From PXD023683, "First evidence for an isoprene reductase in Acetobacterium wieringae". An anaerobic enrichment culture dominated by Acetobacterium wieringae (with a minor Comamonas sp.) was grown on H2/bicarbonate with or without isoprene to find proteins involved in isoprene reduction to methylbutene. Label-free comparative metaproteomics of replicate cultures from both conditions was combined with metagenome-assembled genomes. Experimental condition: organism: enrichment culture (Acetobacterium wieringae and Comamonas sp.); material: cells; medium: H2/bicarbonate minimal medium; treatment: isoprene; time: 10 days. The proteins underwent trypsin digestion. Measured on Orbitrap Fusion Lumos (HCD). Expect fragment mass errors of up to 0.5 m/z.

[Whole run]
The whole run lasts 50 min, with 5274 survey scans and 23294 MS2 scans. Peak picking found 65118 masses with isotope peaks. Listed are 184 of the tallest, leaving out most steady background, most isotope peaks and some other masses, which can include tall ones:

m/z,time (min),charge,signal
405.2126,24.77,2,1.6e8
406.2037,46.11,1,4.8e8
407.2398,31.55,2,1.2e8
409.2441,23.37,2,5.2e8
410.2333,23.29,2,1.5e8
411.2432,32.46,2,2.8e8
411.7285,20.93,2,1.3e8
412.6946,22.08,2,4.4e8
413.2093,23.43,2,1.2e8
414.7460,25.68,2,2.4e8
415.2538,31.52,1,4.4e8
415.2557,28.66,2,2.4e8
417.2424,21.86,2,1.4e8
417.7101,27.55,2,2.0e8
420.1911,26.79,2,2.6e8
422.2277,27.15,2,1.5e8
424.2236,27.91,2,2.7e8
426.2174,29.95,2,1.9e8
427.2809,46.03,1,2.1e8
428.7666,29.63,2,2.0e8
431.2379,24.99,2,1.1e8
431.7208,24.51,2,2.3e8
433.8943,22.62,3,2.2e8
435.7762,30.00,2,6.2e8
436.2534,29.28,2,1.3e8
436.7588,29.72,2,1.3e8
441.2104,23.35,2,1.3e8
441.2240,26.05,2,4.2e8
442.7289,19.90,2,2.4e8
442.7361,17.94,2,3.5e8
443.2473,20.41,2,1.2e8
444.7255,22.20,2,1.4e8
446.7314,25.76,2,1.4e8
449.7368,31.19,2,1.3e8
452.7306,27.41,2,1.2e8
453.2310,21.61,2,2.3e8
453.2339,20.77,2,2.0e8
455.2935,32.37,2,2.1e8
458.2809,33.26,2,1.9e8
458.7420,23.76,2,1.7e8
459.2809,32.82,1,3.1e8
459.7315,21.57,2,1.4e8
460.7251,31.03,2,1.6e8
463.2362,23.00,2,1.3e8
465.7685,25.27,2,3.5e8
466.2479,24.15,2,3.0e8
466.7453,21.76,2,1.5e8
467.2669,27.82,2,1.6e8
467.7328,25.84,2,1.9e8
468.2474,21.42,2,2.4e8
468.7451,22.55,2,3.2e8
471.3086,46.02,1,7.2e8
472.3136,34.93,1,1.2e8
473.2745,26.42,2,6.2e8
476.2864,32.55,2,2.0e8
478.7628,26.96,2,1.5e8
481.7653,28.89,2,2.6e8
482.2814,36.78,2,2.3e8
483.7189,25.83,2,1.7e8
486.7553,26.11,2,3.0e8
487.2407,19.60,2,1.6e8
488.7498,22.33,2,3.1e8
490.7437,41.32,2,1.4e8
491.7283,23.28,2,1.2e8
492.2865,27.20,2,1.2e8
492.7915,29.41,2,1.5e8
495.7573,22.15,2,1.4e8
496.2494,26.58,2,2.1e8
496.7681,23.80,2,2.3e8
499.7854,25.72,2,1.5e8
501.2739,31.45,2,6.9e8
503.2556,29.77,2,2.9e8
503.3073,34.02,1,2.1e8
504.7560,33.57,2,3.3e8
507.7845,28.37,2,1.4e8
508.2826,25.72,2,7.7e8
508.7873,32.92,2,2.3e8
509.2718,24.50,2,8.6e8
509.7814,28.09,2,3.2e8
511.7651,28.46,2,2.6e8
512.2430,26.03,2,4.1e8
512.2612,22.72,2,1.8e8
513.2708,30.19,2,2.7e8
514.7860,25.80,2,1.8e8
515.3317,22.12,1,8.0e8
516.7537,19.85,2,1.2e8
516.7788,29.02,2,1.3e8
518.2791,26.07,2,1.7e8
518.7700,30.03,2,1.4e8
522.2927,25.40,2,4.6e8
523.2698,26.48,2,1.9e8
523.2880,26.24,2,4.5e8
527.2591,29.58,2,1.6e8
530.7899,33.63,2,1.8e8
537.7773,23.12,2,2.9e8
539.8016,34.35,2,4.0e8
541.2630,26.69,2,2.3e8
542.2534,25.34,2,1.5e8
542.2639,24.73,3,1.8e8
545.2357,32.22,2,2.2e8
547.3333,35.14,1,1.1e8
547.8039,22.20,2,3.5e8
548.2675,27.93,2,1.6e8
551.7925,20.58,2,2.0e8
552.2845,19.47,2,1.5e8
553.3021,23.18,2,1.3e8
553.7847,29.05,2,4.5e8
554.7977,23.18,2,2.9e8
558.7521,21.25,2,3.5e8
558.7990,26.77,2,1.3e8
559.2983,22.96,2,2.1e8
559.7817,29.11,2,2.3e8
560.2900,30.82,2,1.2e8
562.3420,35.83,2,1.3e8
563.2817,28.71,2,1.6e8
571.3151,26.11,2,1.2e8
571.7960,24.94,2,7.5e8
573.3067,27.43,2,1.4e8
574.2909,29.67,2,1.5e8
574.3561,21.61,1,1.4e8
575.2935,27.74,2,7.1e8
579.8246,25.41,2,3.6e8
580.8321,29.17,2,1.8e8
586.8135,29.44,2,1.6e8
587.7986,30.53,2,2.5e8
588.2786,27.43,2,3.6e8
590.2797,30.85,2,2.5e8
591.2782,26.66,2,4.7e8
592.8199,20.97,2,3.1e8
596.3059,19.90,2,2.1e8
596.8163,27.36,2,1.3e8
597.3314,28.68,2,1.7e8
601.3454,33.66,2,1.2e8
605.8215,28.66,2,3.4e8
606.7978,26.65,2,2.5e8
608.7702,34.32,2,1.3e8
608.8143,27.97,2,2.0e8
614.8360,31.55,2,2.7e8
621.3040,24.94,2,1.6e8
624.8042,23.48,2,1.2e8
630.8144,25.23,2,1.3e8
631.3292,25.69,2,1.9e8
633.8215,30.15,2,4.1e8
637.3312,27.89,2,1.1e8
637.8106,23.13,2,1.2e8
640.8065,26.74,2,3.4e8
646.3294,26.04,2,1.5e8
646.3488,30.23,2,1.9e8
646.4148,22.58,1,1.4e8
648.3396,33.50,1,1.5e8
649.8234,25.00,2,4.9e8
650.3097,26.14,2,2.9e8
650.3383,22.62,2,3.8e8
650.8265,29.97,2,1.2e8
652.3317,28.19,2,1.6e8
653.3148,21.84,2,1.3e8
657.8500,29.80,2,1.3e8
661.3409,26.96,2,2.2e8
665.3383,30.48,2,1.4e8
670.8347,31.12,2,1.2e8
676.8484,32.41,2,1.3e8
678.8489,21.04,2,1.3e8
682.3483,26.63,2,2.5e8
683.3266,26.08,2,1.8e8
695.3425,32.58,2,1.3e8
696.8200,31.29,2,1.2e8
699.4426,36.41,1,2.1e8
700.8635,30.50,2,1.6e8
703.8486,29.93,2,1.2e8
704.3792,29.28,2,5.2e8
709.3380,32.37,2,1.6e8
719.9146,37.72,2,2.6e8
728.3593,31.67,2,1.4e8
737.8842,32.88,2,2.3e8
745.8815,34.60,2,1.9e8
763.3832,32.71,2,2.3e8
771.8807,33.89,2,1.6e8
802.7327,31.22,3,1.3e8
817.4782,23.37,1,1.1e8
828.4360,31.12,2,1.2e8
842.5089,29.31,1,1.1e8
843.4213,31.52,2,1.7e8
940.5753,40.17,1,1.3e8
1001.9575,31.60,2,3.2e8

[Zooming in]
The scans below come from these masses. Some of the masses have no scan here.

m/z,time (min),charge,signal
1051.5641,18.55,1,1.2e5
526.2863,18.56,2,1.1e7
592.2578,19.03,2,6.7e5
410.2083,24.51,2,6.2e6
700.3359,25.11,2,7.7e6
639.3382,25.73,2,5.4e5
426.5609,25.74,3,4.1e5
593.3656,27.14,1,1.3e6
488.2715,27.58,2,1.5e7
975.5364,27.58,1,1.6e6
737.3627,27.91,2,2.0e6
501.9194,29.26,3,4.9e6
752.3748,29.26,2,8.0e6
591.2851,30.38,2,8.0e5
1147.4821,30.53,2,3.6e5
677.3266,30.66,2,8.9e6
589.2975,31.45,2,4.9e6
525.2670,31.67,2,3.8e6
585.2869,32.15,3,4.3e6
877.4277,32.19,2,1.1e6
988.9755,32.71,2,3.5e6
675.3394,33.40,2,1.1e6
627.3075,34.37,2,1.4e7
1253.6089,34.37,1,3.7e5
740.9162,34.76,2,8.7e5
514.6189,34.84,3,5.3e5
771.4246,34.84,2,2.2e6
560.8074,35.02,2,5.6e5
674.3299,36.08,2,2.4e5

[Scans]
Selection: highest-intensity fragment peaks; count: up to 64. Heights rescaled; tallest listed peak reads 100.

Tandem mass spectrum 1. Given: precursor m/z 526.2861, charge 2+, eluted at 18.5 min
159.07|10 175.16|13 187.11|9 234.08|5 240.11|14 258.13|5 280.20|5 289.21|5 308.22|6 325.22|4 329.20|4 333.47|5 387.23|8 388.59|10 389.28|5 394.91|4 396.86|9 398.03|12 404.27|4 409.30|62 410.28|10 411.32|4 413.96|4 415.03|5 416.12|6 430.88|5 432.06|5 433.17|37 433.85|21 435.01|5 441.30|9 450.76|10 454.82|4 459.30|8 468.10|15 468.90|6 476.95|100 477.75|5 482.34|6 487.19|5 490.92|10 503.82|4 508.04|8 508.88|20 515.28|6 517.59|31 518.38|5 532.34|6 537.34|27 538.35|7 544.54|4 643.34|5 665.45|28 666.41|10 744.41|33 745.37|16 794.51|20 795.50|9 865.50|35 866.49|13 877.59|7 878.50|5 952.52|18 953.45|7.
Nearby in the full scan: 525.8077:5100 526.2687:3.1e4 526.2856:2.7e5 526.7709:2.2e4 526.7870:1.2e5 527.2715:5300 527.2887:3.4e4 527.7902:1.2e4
ID: VSAEQKPHR - 99%
Annotated peaks: 159.07: a2 | 175.16: y1 | 187.11: b2 | 240.11: b3-18 | 258.13: b3 | 387.23: b4 | 398.03: y6^2 | 409.30: y3 | 410.28: y3 13C | 433.17: y7^2 | 476.95: y8^2 | 515.28: b5 | 517.59: precursor-18^2 | 537.34: y4 | 538.35: y4 13C | 643.34: b6 | 665.45: y5 | 666.41: y5 13C | 794.51: y6 | 795.50: y6 13C | 865.50: y7 | 866.49: y7 13C | 877.59: b8 | 878.50: b8 13C | 952.52: y8 | 953.45: y8 13C

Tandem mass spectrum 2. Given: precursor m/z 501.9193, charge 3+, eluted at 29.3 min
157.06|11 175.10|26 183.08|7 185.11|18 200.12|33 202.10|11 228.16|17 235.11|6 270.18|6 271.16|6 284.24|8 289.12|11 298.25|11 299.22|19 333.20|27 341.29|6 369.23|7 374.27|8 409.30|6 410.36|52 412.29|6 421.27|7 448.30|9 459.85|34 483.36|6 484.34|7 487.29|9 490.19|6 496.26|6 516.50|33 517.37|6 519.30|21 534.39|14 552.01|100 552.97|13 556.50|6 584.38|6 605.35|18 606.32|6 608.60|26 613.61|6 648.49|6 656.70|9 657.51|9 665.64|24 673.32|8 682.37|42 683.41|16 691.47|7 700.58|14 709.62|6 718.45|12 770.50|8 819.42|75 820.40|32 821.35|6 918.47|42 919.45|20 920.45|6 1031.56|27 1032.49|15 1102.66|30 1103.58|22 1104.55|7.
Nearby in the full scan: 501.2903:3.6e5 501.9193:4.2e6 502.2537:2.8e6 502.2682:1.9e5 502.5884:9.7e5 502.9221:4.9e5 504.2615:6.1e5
ID: SSNIALVHYADGEK - 99%
Annotated peaks: 157.06: b2-18 | 175.10: b2 | 289.12: b3 | 333.20: y3 | 374.27: a4 | 410.36: y7^2 | 448.30: y4 | 459.85: y8^2 | 484.34: b9-18^2 | 516.50: y9^2 | 519.30: y5 | 552.01: y10^2 | 608.60: y11^2 | 665.64: y12^2 | 682.37: y6 | 683.41: y6 13C | 819.42: y7 | 820.40: y7 13C | 918.47: y8 | 919.45: y8 13C | 1031.56: y9 | 1032.49: y9 13C | 1102.66: y10 | 1103.58: y10 13C

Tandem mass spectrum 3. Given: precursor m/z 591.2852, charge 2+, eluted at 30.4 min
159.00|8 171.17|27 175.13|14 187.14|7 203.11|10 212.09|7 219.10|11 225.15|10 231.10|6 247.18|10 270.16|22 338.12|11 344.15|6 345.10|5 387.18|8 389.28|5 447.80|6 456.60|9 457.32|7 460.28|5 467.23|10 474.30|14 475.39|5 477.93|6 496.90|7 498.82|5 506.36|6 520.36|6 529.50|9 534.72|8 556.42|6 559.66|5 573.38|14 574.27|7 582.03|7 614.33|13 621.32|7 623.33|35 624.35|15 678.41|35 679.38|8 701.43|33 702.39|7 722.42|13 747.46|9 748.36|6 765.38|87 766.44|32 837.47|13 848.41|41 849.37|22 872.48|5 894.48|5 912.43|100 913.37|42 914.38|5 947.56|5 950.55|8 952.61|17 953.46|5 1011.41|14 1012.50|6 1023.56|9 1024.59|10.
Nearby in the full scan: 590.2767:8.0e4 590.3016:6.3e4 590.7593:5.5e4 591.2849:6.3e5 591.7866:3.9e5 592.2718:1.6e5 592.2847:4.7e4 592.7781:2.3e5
ID: GLVFSGM(+15.99)SPDR - 99%
Annotated peaks: 171.17: b2 | 175.13: y1 | 270.16: b3 | 387.18: y3 | 389.28: a4 | 474.30: y4 | 475.39: y4 13C | 506.36: y9^2 | 621.32: y5 | 678.41: y6 | 679.38: y6 13C | 765.38: y7 | 766.44: y7 13C | 894.48: y8-18 | 912.43: y8 | 913.37: y8 13C | 1011.41: y9 | 1012.50: y9 13C

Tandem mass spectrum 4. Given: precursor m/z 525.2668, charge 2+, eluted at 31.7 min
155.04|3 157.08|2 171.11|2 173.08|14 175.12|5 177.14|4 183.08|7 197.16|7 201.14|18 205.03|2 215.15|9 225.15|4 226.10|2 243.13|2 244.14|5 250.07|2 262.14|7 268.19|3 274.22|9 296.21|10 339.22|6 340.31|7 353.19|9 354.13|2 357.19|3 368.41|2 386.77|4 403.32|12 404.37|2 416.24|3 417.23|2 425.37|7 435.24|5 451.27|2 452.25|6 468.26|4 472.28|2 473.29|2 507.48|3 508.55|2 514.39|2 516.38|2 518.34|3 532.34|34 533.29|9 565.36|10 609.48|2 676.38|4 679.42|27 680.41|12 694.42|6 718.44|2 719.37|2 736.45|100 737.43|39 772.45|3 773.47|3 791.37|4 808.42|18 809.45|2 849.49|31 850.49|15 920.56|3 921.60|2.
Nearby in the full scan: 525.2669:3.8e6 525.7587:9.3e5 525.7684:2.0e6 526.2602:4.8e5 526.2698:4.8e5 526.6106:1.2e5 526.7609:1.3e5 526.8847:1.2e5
ID: EALGFEEVR - 99%
Annotated peaks: 157.08: y1-18 | 173.08: a2 | 175.12: y1 | 183.08: b2-18 | 201.14: b2 | 274.22: y2 | 296.21: b3-18 | 340.31: y5^2 | 353.19: b4-18 | 354.13: b4-18 13C | 403.32: y3 | 404.37: y3 13C | 425.37: y7^2 | 514.39: y4-18 | 518.34: b5 | 532.34: y4 | 533.29: y4 13C | 679.42: y5 | 680.41: y5 13C | 718.44: y6-18 | 719.37: y6-17 | 736.45: y6 | 737.43: y6 13C | 849.49: y7 | 850.49: y7 13C | 920.56: y8 | 921.60: y8 13C

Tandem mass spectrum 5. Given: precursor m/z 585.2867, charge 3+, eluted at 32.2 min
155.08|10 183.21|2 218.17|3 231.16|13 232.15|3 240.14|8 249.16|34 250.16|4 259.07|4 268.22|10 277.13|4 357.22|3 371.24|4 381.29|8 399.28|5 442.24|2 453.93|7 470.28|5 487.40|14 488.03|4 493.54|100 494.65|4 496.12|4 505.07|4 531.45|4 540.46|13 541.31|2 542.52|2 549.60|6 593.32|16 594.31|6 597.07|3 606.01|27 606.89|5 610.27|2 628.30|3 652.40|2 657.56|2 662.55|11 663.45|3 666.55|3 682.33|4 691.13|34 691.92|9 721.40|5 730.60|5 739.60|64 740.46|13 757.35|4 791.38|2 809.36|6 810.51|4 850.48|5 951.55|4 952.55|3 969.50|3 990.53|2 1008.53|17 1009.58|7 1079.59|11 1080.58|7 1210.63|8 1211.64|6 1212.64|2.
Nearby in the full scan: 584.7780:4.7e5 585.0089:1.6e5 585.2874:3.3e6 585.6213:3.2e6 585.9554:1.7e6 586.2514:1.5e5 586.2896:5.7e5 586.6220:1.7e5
ID: EFPGIMAGTEKPDYAK - 99%
Annotated peaks: 218.17: y2 | 249.16: a2 | 277.13: b2 | 381.29: y3 | 487.40: y14-18^3 | 493.54: y14^3 | 540.46: y10^2 | 593.32: y5 | 594.31: y5 13C | 606.01: y11^2 | 662.55: y12^2 | 691.13: y13^2 | 721.40: y6 | 739.60: y14^2 | 850.48: y7 | 951.55: y8 | 952.55: y8 13C | 990.53: y9-18 | 1008.53: y9 | 1009.58: y9 13C | 1079.59: y10 | 1080.58: y10 13C | 1210.63: y11 | 1211.64: y11 13C

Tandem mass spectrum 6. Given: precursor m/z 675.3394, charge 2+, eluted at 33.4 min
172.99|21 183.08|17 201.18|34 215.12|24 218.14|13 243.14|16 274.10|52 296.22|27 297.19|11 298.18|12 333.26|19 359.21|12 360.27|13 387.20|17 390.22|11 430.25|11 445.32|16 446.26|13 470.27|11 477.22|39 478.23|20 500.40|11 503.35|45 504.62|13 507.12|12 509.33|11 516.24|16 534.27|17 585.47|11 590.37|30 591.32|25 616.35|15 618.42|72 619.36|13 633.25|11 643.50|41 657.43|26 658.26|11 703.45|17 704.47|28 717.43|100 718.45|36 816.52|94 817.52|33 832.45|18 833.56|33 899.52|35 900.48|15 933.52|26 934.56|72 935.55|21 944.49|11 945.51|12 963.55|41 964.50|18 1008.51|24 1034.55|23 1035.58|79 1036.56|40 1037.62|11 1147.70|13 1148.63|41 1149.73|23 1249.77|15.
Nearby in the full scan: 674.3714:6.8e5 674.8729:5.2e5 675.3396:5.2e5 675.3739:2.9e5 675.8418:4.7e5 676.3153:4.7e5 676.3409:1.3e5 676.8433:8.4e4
ID: TGDLM(+15.99)VVDGLTGR - 99%
Annotated peaks: 215.12: y2-17 | 274.10: b3 | 333.26: y3 | 359.21: a4 or y7^2 | 387.20: b4 | 503.35: y5 | 516.24: b5-18 | 534.27: b5 | 618.42: y6 | 619.36: y6 13C | 633.25: b6 | 717.43: y7 | 718.45: y7 13C | 816.52: y8 | 817.52: y8 13C | 945.51: y9-18 | 963.55: y9 | 964.50: y9 13C

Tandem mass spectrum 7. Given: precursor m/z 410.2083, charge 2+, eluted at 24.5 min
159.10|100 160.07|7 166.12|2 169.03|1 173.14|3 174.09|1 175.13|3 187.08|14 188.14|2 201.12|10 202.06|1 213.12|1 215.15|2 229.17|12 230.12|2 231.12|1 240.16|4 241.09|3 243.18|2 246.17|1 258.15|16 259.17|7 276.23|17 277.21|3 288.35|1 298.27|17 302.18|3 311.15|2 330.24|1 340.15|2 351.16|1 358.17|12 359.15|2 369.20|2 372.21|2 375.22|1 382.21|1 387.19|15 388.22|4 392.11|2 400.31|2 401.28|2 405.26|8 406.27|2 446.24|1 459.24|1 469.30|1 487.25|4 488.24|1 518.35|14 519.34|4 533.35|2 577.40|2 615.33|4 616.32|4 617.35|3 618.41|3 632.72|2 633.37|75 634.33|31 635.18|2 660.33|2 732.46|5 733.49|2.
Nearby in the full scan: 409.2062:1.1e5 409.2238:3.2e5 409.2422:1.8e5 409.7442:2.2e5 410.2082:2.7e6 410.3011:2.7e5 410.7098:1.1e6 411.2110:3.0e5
ID: SVDLEEK - 80%
Annotated peaks: 159.10: a2 | 187.08: b2 | 258.15: y2-18 | 276.23: y2 | 302.18: b3 | 387.19: y3-18 | 401.28: precursor-18^2 | 405.26: y3 | 406.27: y3 13C | 518.35: y4 | 519.34: y4 13C | 615.33: y5-18 | 616.32: y5-17 | 633.37: y5 | 634.33: y5 13C | 732.46: y6 | 733.49: y6 13C

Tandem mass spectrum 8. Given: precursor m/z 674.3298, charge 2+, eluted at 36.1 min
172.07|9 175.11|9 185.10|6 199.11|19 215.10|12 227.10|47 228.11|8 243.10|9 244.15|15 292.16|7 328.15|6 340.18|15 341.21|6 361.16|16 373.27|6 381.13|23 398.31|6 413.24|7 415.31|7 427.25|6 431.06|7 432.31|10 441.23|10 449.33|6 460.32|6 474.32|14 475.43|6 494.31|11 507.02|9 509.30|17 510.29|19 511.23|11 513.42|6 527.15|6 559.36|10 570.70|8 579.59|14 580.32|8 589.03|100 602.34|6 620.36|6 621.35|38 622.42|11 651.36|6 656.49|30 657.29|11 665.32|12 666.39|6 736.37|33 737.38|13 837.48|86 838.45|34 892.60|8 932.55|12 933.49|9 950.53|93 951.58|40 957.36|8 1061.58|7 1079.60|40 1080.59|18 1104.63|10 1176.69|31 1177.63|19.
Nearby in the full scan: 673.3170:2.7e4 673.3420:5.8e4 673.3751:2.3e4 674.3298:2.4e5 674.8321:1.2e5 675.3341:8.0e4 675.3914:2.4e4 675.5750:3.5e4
ID: GNPELTDFLGER - 99%
Annotated peaks: 172.07: b2 | 175.11: y1 | 361.16: y3 | 381.13: b4-17 | 398.31: b4 | 474.32: y4 | 475.43: y4 13C | 494.31: b5-17 | 589.03: y10^2 | 621.35: y5 | 622.42: y5 13C | 665.32: precursor-18^2 | 736.37: y6 | 737.38: y6 13C | 837.48: y7 | 838.45: y7 13C | 932.55: y8-18 | 950.53: y8 | 951.58: y8 13C | 1061.58: y9-18 | 1079.60: y9 | 1080.59: y9 13C | 1176.69: y10 | 1177.63: y10 13C

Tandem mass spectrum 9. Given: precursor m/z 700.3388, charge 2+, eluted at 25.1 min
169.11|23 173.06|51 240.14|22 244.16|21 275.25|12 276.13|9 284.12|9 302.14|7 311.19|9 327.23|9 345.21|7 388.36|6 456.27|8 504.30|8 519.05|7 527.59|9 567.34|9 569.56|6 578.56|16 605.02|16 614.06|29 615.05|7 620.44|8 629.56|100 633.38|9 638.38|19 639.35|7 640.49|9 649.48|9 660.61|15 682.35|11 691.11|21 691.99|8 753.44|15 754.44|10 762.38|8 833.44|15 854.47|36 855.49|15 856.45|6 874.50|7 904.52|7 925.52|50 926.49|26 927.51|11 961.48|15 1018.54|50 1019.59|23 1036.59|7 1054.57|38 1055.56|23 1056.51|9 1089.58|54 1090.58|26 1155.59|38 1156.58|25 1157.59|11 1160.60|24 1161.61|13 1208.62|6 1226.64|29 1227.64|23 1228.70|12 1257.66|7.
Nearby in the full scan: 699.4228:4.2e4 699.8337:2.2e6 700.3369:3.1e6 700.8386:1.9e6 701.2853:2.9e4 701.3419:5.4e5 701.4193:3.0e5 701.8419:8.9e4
ID: AAPAAGGAVEEAEEK - 99%
Annotated peaks: 240.14: b3 | 311.19: b4 | 388.36: y3-17 | 567.34: b8 | 629.56: y13^2 | 638.38: a9 | 833.44: y7 | 904.52: y8 | 961.48: y9 | 1018.54: y10 | 1019.59: y10 13C | 1089.58: y11 | 1090.58: y11 13C | 1160.60: y12 | 1161.61: y12 13C | 1257.66: y13

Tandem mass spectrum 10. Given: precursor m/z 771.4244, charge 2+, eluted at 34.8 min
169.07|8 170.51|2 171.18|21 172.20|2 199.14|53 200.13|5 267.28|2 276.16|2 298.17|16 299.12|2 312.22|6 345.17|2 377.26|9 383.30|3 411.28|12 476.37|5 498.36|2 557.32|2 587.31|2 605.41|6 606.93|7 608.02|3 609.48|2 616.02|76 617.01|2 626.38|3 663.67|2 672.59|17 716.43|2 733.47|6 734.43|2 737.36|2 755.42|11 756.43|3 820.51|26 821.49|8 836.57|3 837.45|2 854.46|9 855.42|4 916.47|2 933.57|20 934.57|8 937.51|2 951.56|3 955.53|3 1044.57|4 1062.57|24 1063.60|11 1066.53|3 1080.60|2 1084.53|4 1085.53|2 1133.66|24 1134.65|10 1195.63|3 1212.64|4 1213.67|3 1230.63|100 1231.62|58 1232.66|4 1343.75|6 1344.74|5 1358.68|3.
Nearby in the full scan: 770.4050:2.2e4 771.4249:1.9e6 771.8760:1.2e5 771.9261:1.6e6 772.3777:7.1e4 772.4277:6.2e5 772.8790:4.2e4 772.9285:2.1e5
ID: VVIPAELSQEVTEK - 99%
Annotated peaks: 171.18: a2 | 199.14: b2 | 276.16: y2 | 312.22: b3 | 377.26: y3 | 476.37: y4 | 587.31: y5-18 | 605.41: y5 | 606.93: y11-18^2 | 609.48: b6 | 616.02: y11^2 | 672.59: y12^2 | 716.43: y6-17 | 733.47: y6 | 734.43: y6 13C | 820.51: y7 | 821.49: y7 13C | 916.47: y8-17 | 933.57: y8 | 934.57: y8 13C | 937.51: b9 | 1044.57: y9-18 | 1062.57: y9 | 1063.60: y9 13C | 1066.53: b10 | 1133.66: y10 | 1134.65: y10 13C | 1212.64: y11-18 | 1230.63: y11 | 1231.62: y11 13C | 1343.75: y12 | 1344.74: y12 13C

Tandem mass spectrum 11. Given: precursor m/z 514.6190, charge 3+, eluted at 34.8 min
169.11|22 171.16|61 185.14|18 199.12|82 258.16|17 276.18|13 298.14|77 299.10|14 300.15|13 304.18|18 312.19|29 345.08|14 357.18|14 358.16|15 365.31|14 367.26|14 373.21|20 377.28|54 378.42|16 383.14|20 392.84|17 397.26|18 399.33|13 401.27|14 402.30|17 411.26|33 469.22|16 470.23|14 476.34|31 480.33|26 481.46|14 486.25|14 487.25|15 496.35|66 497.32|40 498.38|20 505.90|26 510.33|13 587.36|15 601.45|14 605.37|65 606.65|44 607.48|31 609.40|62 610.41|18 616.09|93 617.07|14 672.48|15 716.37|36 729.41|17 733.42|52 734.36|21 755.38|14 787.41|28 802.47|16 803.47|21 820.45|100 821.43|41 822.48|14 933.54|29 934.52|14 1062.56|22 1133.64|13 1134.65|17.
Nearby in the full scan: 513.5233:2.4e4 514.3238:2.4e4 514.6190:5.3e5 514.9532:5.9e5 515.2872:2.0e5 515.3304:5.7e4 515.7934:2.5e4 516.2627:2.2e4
The same neutral mass as scan 10, at another charge and at about the same time. Shared peaks include that scan's y5, y6, y7, y8, y9, y10, y11^2 and y12^2.
ID: VVIPAELSQEVTEK - 99%
Annotated peaks: 171.16: a2 | 199.12: b2 | 258.16: y2-18 | 276.18: y2 | 312.19: b3 | 367.26: y6^2 | 377.28: y3 | 378.42: y3 13C | 469.22: b9^2 | 476.34: y4 | 480.33: b5 | 587.36: y5-18 | 605.37: y5 | 609.40: b6 | 610.41: b6 13C | 616.09: y11^2 | 672.48: y12^2 | 716.37: y6-17 | 733.42: y6 | 734.36: y6 13C | 802.47: y7-18 | 820.45: y7 | 821.43: y7 13C | 933.54: y8 | 934.52: y8 13C | 1062.56: y9 | 1133.64: y10

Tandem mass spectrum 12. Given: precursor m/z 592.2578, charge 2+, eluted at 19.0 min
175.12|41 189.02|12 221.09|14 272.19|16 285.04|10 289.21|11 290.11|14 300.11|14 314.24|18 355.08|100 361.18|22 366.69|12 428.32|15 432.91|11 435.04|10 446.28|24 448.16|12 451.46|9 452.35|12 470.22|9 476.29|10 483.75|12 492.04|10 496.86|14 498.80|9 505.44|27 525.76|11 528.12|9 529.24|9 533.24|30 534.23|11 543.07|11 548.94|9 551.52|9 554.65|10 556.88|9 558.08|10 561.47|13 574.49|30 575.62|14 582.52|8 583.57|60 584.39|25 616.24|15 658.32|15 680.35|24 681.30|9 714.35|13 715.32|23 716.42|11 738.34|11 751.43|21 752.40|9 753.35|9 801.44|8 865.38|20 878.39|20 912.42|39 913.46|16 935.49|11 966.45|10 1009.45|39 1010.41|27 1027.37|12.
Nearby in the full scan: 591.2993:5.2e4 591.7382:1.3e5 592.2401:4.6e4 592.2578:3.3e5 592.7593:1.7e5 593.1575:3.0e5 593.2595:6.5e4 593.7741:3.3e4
ID: SSNYGGGDRN(+0.98)R - 99%
Annotated peaks: 175.12: y1 or b2 | 272.19: y2-18 or b3-17 | 289.21: b3 | 290.11: y2 | 366.69: y7^2 | 446.28: y3 | 452.35: b4 | 505.44: y9^2 or b10^2 | 548.94: y10^2 | 583.57: precursor-18^2 | 658.32: y6-17 | 714.35: y7-18 | 715.32: y7-17 | 716.42: y7-17 13C | 738.34: b8 | 878.39: y8-17 | 1009.45: y9 | 1010.41: y9 13C

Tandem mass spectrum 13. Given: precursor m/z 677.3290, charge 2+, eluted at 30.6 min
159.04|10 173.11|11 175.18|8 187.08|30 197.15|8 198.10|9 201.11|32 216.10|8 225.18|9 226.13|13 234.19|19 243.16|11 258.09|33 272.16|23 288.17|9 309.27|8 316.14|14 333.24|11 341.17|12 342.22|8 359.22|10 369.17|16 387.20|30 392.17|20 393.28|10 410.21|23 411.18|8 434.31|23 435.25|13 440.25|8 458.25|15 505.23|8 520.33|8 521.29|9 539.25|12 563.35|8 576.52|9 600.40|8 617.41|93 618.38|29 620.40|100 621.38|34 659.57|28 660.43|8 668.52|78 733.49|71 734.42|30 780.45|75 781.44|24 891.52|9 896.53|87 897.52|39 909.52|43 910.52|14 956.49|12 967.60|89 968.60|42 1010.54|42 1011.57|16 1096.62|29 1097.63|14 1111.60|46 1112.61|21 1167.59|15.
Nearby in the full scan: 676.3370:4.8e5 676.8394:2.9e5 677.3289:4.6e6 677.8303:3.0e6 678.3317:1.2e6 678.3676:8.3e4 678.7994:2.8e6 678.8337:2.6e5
ID: ADAEAYLGETVSK - 99%
Annotated peaks: 159.04: a2 | 187.08: b2 | 234.19: y2 | 258.09: b3 | 333.24: y3 | 359.22: a4 | 369.17: b4-18 | 387.20: b4 | 434.31: y4 | 440.25: b5-18 | 458.25: b5 | 563.35: y5 | 620.40: y6 | 668.52: precursor-18^2 | 733.49: y7 | 896.53: y8 | 897.52: y8 13C | 967.60: y9 | 968.60: y9 13C | 1096.62: y10 | 1097.63: y10 13C | 1167.59: y11

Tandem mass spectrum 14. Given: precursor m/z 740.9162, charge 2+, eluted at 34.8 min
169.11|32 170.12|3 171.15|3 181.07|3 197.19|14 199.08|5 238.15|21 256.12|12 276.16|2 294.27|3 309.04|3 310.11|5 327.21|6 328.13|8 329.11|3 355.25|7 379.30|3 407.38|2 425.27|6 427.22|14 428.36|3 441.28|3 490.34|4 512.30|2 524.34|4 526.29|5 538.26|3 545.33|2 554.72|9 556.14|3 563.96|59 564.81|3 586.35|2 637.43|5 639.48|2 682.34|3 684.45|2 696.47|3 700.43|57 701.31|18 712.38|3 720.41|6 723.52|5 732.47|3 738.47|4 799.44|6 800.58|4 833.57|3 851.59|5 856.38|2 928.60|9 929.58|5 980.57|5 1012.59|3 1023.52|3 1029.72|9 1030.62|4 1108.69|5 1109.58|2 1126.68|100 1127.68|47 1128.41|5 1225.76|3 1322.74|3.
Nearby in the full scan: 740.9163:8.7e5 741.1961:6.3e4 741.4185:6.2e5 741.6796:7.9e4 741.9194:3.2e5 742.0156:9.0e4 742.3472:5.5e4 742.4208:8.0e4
ID: GTPVPTEVPLTIEK - 99%
Annotated peaks: 238.15: b3-18 | 256.12: b3 | 276.16: y2 | 327.21: a4 | 355.25: b4 | 490.34: y4 | 554.72: y10-18^2 | 563.96: y10^2 | 586.35: y5-17 | 682.34: b7 | 700.43: y6 | 701.31: y6 13C | 799.44: y7 | 800.58: y7 13C | 928.60: y8 | 929.58: y8 13C | 1012.59: y9-17 | 1029.72: y9 | 1030.62: y9 13C | 1108.69: y10-18 | 1126.68: y10 | 1127.68: y10 13C | 1225.76: y11 | 1322.74: y12

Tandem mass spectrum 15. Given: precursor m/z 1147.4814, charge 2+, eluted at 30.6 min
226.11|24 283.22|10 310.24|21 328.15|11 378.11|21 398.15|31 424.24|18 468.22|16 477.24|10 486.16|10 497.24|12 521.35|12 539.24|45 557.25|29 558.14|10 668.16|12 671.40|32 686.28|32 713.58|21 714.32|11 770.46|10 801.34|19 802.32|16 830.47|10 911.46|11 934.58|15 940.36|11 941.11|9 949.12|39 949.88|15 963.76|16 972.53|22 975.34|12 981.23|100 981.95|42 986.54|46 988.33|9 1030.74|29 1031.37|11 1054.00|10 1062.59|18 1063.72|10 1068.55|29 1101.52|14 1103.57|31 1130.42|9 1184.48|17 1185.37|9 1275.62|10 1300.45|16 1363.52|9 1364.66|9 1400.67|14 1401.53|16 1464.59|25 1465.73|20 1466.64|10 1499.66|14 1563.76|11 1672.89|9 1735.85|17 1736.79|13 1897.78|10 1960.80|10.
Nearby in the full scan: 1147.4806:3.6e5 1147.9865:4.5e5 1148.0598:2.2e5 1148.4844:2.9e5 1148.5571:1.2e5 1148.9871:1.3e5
ID: VAYPQGDVTDM(+15.99)DGQDFDNYK - 99%
Annotated peaks: 310.24: y2 | 424.24: y3 | 521.35: y4-18 | 539.24: y4 | 686.28: y5 | 714.32: b7-17 | 801.34: y6 | 830.47: b8 | 911.46: y7-18 | 981.23: y17^2 | 986.54: y8 | 1062.59: y18^2 | 1101.52: y9 | 1363.52: y11 | 1364.66: y11 13C | 1464.59: y12 | 1465.73: y12 13C | 1563.76: y13 | 1735.85: y15 | 1736.79: y15 13C | 1960.80: y17

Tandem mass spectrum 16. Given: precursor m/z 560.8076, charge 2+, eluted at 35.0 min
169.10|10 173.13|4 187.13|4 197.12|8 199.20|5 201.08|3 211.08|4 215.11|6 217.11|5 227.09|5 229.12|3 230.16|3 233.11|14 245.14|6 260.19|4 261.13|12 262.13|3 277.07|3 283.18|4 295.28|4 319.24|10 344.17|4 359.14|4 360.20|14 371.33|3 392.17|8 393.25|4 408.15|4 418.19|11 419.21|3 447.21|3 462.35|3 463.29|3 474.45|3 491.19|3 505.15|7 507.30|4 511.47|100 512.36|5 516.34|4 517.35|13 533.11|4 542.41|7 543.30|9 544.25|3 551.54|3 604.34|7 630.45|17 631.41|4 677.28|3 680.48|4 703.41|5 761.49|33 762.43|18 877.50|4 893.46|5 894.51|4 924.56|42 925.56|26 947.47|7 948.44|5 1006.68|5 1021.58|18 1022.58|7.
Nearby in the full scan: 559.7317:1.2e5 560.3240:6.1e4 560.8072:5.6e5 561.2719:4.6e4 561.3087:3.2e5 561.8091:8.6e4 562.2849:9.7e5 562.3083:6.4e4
ID: VPYMLVVGDK - 99%
Annotated peaks: 169.10: a2 | 197.12: b2 | 245.14: y2-17 | 262.13: y2 | 319.24: y3 | 360.20: b3 | 418.19: y4 | 419.21: y4 13C | 491.19: b4 | 511.47: y9^2 | 517.35: y5 | 604.34: b5 | 630.45: y6 | 631.41: y6 13C | 703.41: b6 | 761.49: y7 | 762.43: y7 13C | 924.56: y8 | 925.56: y8 13C | 1021.58: y9 | 1022.58: y9 13C

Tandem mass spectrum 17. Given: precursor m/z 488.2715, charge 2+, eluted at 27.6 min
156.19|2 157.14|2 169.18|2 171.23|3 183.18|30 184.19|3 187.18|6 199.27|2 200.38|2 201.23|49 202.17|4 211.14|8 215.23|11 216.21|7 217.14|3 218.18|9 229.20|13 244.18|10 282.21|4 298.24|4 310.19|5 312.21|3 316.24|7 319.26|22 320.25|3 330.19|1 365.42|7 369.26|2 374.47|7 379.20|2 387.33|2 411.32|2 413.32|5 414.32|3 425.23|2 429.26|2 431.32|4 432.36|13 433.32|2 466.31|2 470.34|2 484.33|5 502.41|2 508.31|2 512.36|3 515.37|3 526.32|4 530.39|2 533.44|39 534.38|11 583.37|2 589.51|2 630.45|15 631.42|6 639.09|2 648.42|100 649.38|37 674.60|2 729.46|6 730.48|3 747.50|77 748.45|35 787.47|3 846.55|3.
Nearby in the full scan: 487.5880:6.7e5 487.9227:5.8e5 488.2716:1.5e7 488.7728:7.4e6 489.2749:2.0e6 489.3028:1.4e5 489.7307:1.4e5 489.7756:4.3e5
ID: EVVDTLTAK - 99%
Annotated peaks: 201.23: a2 | 211.14: b2-18 | 218.18: y2 | 229.20: b2 | 310.19: b3-18 | 319.26: y3 | 425.23: b4-18 | 432.36: y4 | 433.32: y4 13C | 515.37: y5-18 | 526.32: b5-18 | 533.44: y5 | 534.38: y5 13C | 630.45: y6-18 | 648.42: y6 | 649.38: y6 13C | 729.46: y7-18 | 747.50: y7 | 748.45: y7 13C | 846.55: y8

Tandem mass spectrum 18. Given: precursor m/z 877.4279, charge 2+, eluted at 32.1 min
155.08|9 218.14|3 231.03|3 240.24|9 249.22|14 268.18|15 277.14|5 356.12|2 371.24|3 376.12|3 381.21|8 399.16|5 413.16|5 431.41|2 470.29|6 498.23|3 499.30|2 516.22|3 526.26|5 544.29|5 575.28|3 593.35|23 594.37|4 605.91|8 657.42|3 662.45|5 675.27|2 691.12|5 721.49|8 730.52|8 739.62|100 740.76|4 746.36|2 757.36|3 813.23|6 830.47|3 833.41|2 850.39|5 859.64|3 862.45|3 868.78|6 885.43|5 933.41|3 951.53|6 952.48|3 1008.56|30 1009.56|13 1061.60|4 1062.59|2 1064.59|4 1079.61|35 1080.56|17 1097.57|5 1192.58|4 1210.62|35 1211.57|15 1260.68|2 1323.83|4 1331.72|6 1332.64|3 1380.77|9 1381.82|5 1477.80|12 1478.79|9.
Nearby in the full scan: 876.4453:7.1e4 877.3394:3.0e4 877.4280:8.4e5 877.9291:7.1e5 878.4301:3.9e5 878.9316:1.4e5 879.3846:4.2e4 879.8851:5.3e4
Same neutral mass as scan 5, in a different charge state and at about the same time. Recurring here: scan 5's y8, y9, y10, y11, y11^2, y12^2, y13^2 and y14^2.
ID: EFPGIMAGTEKPDYAK - 99%
Annotated peaks: 218.14: y2 | 249.22: a2 | 277.14: b2 | 356.12: b3-18 | 381.21: y3 | 413.16: b4-18 | 526.26: b5-18 | 544.29: b5 | 575.28: y5-18 | 593.35: y5 | 594.37: y5 13C | 605.91: y11^2 | 657.42: b6-18 | 662.45: y12^2 | 675.27: b6 | 691.12: y13^2 | 721.49: y6 | 730.52: y14-18^2 | 739.62: y14^2 | 746.36: b7 | 833.41: y7-17 | 850.39: y7 | 951.53: y8 | 952.48: y8 13C | 1008.56: y9 | 1009.56: y9 13C | 1061.60: y10-18 | 1079.61: y10 | 1080.56: y10 13C | 1192.58: y11-18 | 1210.62: y11 | 1211.57: y11 13C | 1323.83: y12 | 1380.77: y13 | 1381.82: y13 13C | 1477.80: y14 | 1478.79: y14 13C

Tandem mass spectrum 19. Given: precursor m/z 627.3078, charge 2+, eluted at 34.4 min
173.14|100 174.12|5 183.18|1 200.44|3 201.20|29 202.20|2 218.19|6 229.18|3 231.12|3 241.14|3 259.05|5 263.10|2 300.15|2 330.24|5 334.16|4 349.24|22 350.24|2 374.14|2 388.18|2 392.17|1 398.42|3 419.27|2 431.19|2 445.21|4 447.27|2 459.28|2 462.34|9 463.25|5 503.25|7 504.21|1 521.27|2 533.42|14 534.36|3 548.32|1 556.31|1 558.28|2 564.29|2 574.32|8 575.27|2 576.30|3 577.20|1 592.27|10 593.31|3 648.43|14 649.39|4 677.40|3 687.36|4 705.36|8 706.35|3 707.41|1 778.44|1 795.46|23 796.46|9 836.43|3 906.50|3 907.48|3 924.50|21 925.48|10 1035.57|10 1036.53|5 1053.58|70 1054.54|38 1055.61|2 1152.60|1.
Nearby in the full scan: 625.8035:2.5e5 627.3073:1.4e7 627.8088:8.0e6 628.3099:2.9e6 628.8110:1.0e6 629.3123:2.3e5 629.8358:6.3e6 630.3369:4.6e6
ID: TVEEFDAIMAK - 99%
Annotated peaks: 173.14: a2 | 183.18: b2-18 | 201.20: b2 | 218.19: y2 | 330.24: b3 | 349.24: y3 | 350.24: y3 13C | 398.42: y7^2 | 445.21: y4-17 | 459.28: b4 | 462.34: y4 | 533.42: y5 | 534.36: y5 13C | 648.43: y6 | 649.39: y6 13C | 795.46: y7 | 796.46: y7 13C | 906.50: y8-18 | 907.48: y8-17 | 924.50: y8 | 925.48: y8 13C | 1035.57: y9-18 | 1053.58: y9 | 1054.54: y9 13C

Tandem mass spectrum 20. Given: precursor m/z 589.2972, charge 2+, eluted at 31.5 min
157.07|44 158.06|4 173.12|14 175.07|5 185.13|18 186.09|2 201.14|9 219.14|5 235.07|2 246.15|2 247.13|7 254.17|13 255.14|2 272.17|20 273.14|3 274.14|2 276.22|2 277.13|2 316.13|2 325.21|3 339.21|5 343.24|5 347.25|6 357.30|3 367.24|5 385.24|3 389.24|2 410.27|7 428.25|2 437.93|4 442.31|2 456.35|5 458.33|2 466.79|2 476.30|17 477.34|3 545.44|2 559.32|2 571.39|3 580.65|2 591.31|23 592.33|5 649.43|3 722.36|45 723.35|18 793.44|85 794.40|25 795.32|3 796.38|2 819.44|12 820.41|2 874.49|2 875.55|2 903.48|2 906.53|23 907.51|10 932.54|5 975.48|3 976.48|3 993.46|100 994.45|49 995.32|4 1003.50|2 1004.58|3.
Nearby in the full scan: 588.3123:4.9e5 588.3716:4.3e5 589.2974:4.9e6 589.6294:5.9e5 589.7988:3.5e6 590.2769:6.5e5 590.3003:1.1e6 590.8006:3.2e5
ID: AISLAMDEATR - 99%
Annotated peaks: 157.07: a2 or y1-18 | 175.07: y1 | 185.13: b2 | 254.17: b3-18 | 272.17: b3 | 276.22: y2 | 347.25: y3 | 357.30: a4 | 367.24: b4-18 | 385.24: b4 | 456.35: b5 | 476.30: y4 | 477.34: y4 13C | 591.31: y5 | 592.33: y5 13C | 722.36: y6 | 723.35: y6 13C | 793.44: y7 | 794.40: y7 13C | 874.49: a9 | 906.53: y8 | 907.51: y8 13C | 993.46: y9 | 994.45: y9 13C | 1003.50: b10

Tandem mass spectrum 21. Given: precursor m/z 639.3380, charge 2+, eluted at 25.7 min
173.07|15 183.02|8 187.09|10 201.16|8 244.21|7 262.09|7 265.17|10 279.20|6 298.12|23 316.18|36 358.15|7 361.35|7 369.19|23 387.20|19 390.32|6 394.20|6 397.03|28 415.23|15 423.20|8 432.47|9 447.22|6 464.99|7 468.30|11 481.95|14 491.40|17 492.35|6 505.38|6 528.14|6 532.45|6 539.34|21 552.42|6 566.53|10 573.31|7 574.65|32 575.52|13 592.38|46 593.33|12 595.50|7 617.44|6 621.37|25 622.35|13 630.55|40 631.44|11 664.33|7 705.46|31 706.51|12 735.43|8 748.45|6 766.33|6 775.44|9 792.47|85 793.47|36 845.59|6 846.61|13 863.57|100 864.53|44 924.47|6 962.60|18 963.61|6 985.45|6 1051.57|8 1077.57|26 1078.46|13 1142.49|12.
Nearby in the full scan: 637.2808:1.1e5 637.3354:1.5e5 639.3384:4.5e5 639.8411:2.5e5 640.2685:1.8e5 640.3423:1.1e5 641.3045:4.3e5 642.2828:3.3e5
ID: EADVASLTTSRK - 99%
Annotated peaks: 173.07: a2 | 183.02: b2-18 | 201.16: b2 | 298.12: b3-18 | 316.18: b3 | 387.20: a4 | 390.32: y3 | 415.23: b4 | 432.47: y8^2 | 468.30: b5-18 | 481.95: y9^2 | 491.40: y4 | 492.35: y4 13C | 539.34: y10^2 | 573.31: b6 | 574.65: y11^2 | 592.38: y5 | 593.33: y5 13C | 630.55: precursor-18^2 | 705.46: y6 | 706.51: y6 13C | 775.44: y7-17 | 792.47: y7 | 793.47: y7 13C | 845.59: y8-18 | 863.57: y8 | 864.53: y8 13C | 962.60: y9 | 963.61: y9 13C | 1077.57: y10 | 1078.46: y10 13C

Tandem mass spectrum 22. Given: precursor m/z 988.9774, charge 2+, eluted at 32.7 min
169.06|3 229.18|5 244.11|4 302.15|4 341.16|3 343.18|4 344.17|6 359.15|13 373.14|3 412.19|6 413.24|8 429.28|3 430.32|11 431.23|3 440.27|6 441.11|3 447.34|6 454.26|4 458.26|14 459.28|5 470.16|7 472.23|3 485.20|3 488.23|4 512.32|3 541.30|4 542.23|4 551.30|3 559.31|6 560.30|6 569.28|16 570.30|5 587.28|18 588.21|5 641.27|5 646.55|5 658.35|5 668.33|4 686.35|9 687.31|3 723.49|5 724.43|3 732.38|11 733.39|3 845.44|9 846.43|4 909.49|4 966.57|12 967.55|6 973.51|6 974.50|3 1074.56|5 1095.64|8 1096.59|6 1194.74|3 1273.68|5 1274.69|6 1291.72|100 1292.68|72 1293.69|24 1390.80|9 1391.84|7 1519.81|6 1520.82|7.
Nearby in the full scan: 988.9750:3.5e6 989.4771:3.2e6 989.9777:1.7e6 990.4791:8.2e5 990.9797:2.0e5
ID: GADDVEVPVEGGEYIQTAK - 99%
Annotated peaks: 244.11: b3 | 302.15: y3-17 | 341.16: b4-18 | 359.15: b4 | 429.28: y4-18 | 430.32: y4-17 or a5 | 440.27: b5-18 | 447.34: y4 | 458.26: b5 | 459.28: b5 13C | 559.31: a6 | 560.30: y5 | 569.28: b6-18 | 587.28: b6 | 588.21: b6 13C | 646.55: y12^2 | 658.35: a7 | 668.33: b7-18 | 686.35: b7 | 687.31: b7 13C | 723.49: y6 | 724.43: y6 13C | 909.49: y8 | 966.57: y9 | 967.55: y9 13C | 1095.64: y10 | 1096.59: y10 13C | 1194.74: y11 | 1273.68: y12-18 | 1274.69: y12-17 | 1291.72: y12 | 1292.68: y12 13C | 1390.80: y13 | 1391.84: y13 13C | 1519.81: y14 | 1520.82: y14 13C

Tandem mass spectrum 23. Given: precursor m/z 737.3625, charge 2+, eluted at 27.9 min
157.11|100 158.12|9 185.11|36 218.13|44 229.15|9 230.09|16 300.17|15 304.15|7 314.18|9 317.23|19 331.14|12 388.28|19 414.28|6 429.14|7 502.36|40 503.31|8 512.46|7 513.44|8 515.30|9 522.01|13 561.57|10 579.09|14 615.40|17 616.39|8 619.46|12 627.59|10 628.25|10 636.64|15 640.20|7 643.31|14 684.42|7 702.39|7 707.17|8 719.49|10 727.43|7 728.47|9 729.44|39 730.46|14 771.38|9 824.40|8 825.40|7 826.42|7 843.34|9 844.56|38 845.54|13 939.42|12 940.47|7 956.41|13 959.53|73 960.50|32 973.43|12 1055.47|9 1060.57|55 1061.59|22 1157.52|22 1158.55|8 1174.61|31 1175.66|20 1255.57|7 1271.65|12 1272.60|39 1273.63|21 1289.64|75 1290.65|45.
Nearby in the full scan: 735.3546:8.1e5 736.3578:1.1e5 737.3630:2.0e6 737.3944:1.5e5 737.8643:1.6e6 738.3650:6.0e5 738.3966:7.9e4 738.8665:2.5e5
ID: AIDNTDDNLNAVAK - 99%
Annotated peaks: 157.11: a2 | 185.11: b2 | 218.13: y2 | 300.17: b3 | 317.23: y3 | 388.28: y4 | 414.28: b4 | 502.36: y5 | 503.31: y5 13C | 515.30: b5 | 615.40: y6 | 616.39: y6 13C | 727.43: b7-18 | 728.47: precursor-18^2 | 729.44: y7 | 730.46: y7 13C | 826.42: y8-18 | 844.56: y8 | 845.54: y8 13C | 959.53: y9 | 960.50: y9 13C | 1060.57: y10 | 1061.59: y10 13C | 1157.52: b11 | 1158.55: b11 13C | 1174.61: y11 | 1175.66: y11 13C | 1271.65: y12-18 | 1272.60: y12-17 | 1273.63: y12-17 13C | 1289.64: y12 | 1290.65: y12 13C

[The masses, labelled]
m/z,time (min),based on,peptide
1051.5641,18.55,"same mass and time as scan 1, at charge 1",VSAEQKPHR
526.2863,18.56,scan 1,VSAEQKPHR
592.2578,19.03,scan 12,SSNYGGGDRN(+0.98)R
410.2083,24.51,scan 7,SVDLEEK (uncertain)
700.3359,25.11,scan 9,AAPAAGGAVEEAEEK
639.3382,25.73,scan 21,EADVASLTTSRK
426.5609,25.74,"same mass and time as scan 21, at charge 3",EADVASLTTSRK
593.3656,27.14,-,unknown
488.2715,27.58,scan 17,EVVDTLTAK
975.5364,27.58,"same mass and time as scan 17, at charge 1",EVVDTLTAK
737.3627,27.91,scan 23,AIDNTDDNLNAVAK
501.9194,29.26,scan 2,SSNIALVHYADGEK
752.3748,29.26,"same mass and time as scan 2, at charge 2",SSNIALVHYADGEK
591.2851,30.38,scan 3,GLVFSGM(+15.99)SPDR
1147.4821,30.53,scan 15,VAYPQGDVTDM(+15.99)DGQDFDNYK
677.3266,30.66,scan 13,ADAEAYLGETVSK
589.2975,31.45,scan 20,AISLAMDEATR
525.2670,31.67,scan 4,EALGFEEVR
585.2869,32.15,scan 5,EFPGIMAGTEKPDYAK
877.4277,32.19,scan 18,EFPGIMAGTEKPDYAK
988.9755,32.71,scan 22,GADDVEVPVEGGEYIQTAK
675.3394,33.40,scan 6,TGDLM(+15.99)VVDGLTGR
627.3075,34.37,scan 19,TVEEFDAIMAK
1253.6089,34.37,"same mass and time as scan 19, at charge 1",TVEEFDAIMAK
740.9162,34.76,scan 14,GTPVPTEVPLTIEK
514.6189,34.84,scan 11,VVIPAELSQEVTEK
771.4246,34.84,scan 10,VVIPAELSQEVTEK
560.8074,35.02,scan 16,VPYMLVVGDK
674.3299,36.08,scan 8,GNPELTDFLGER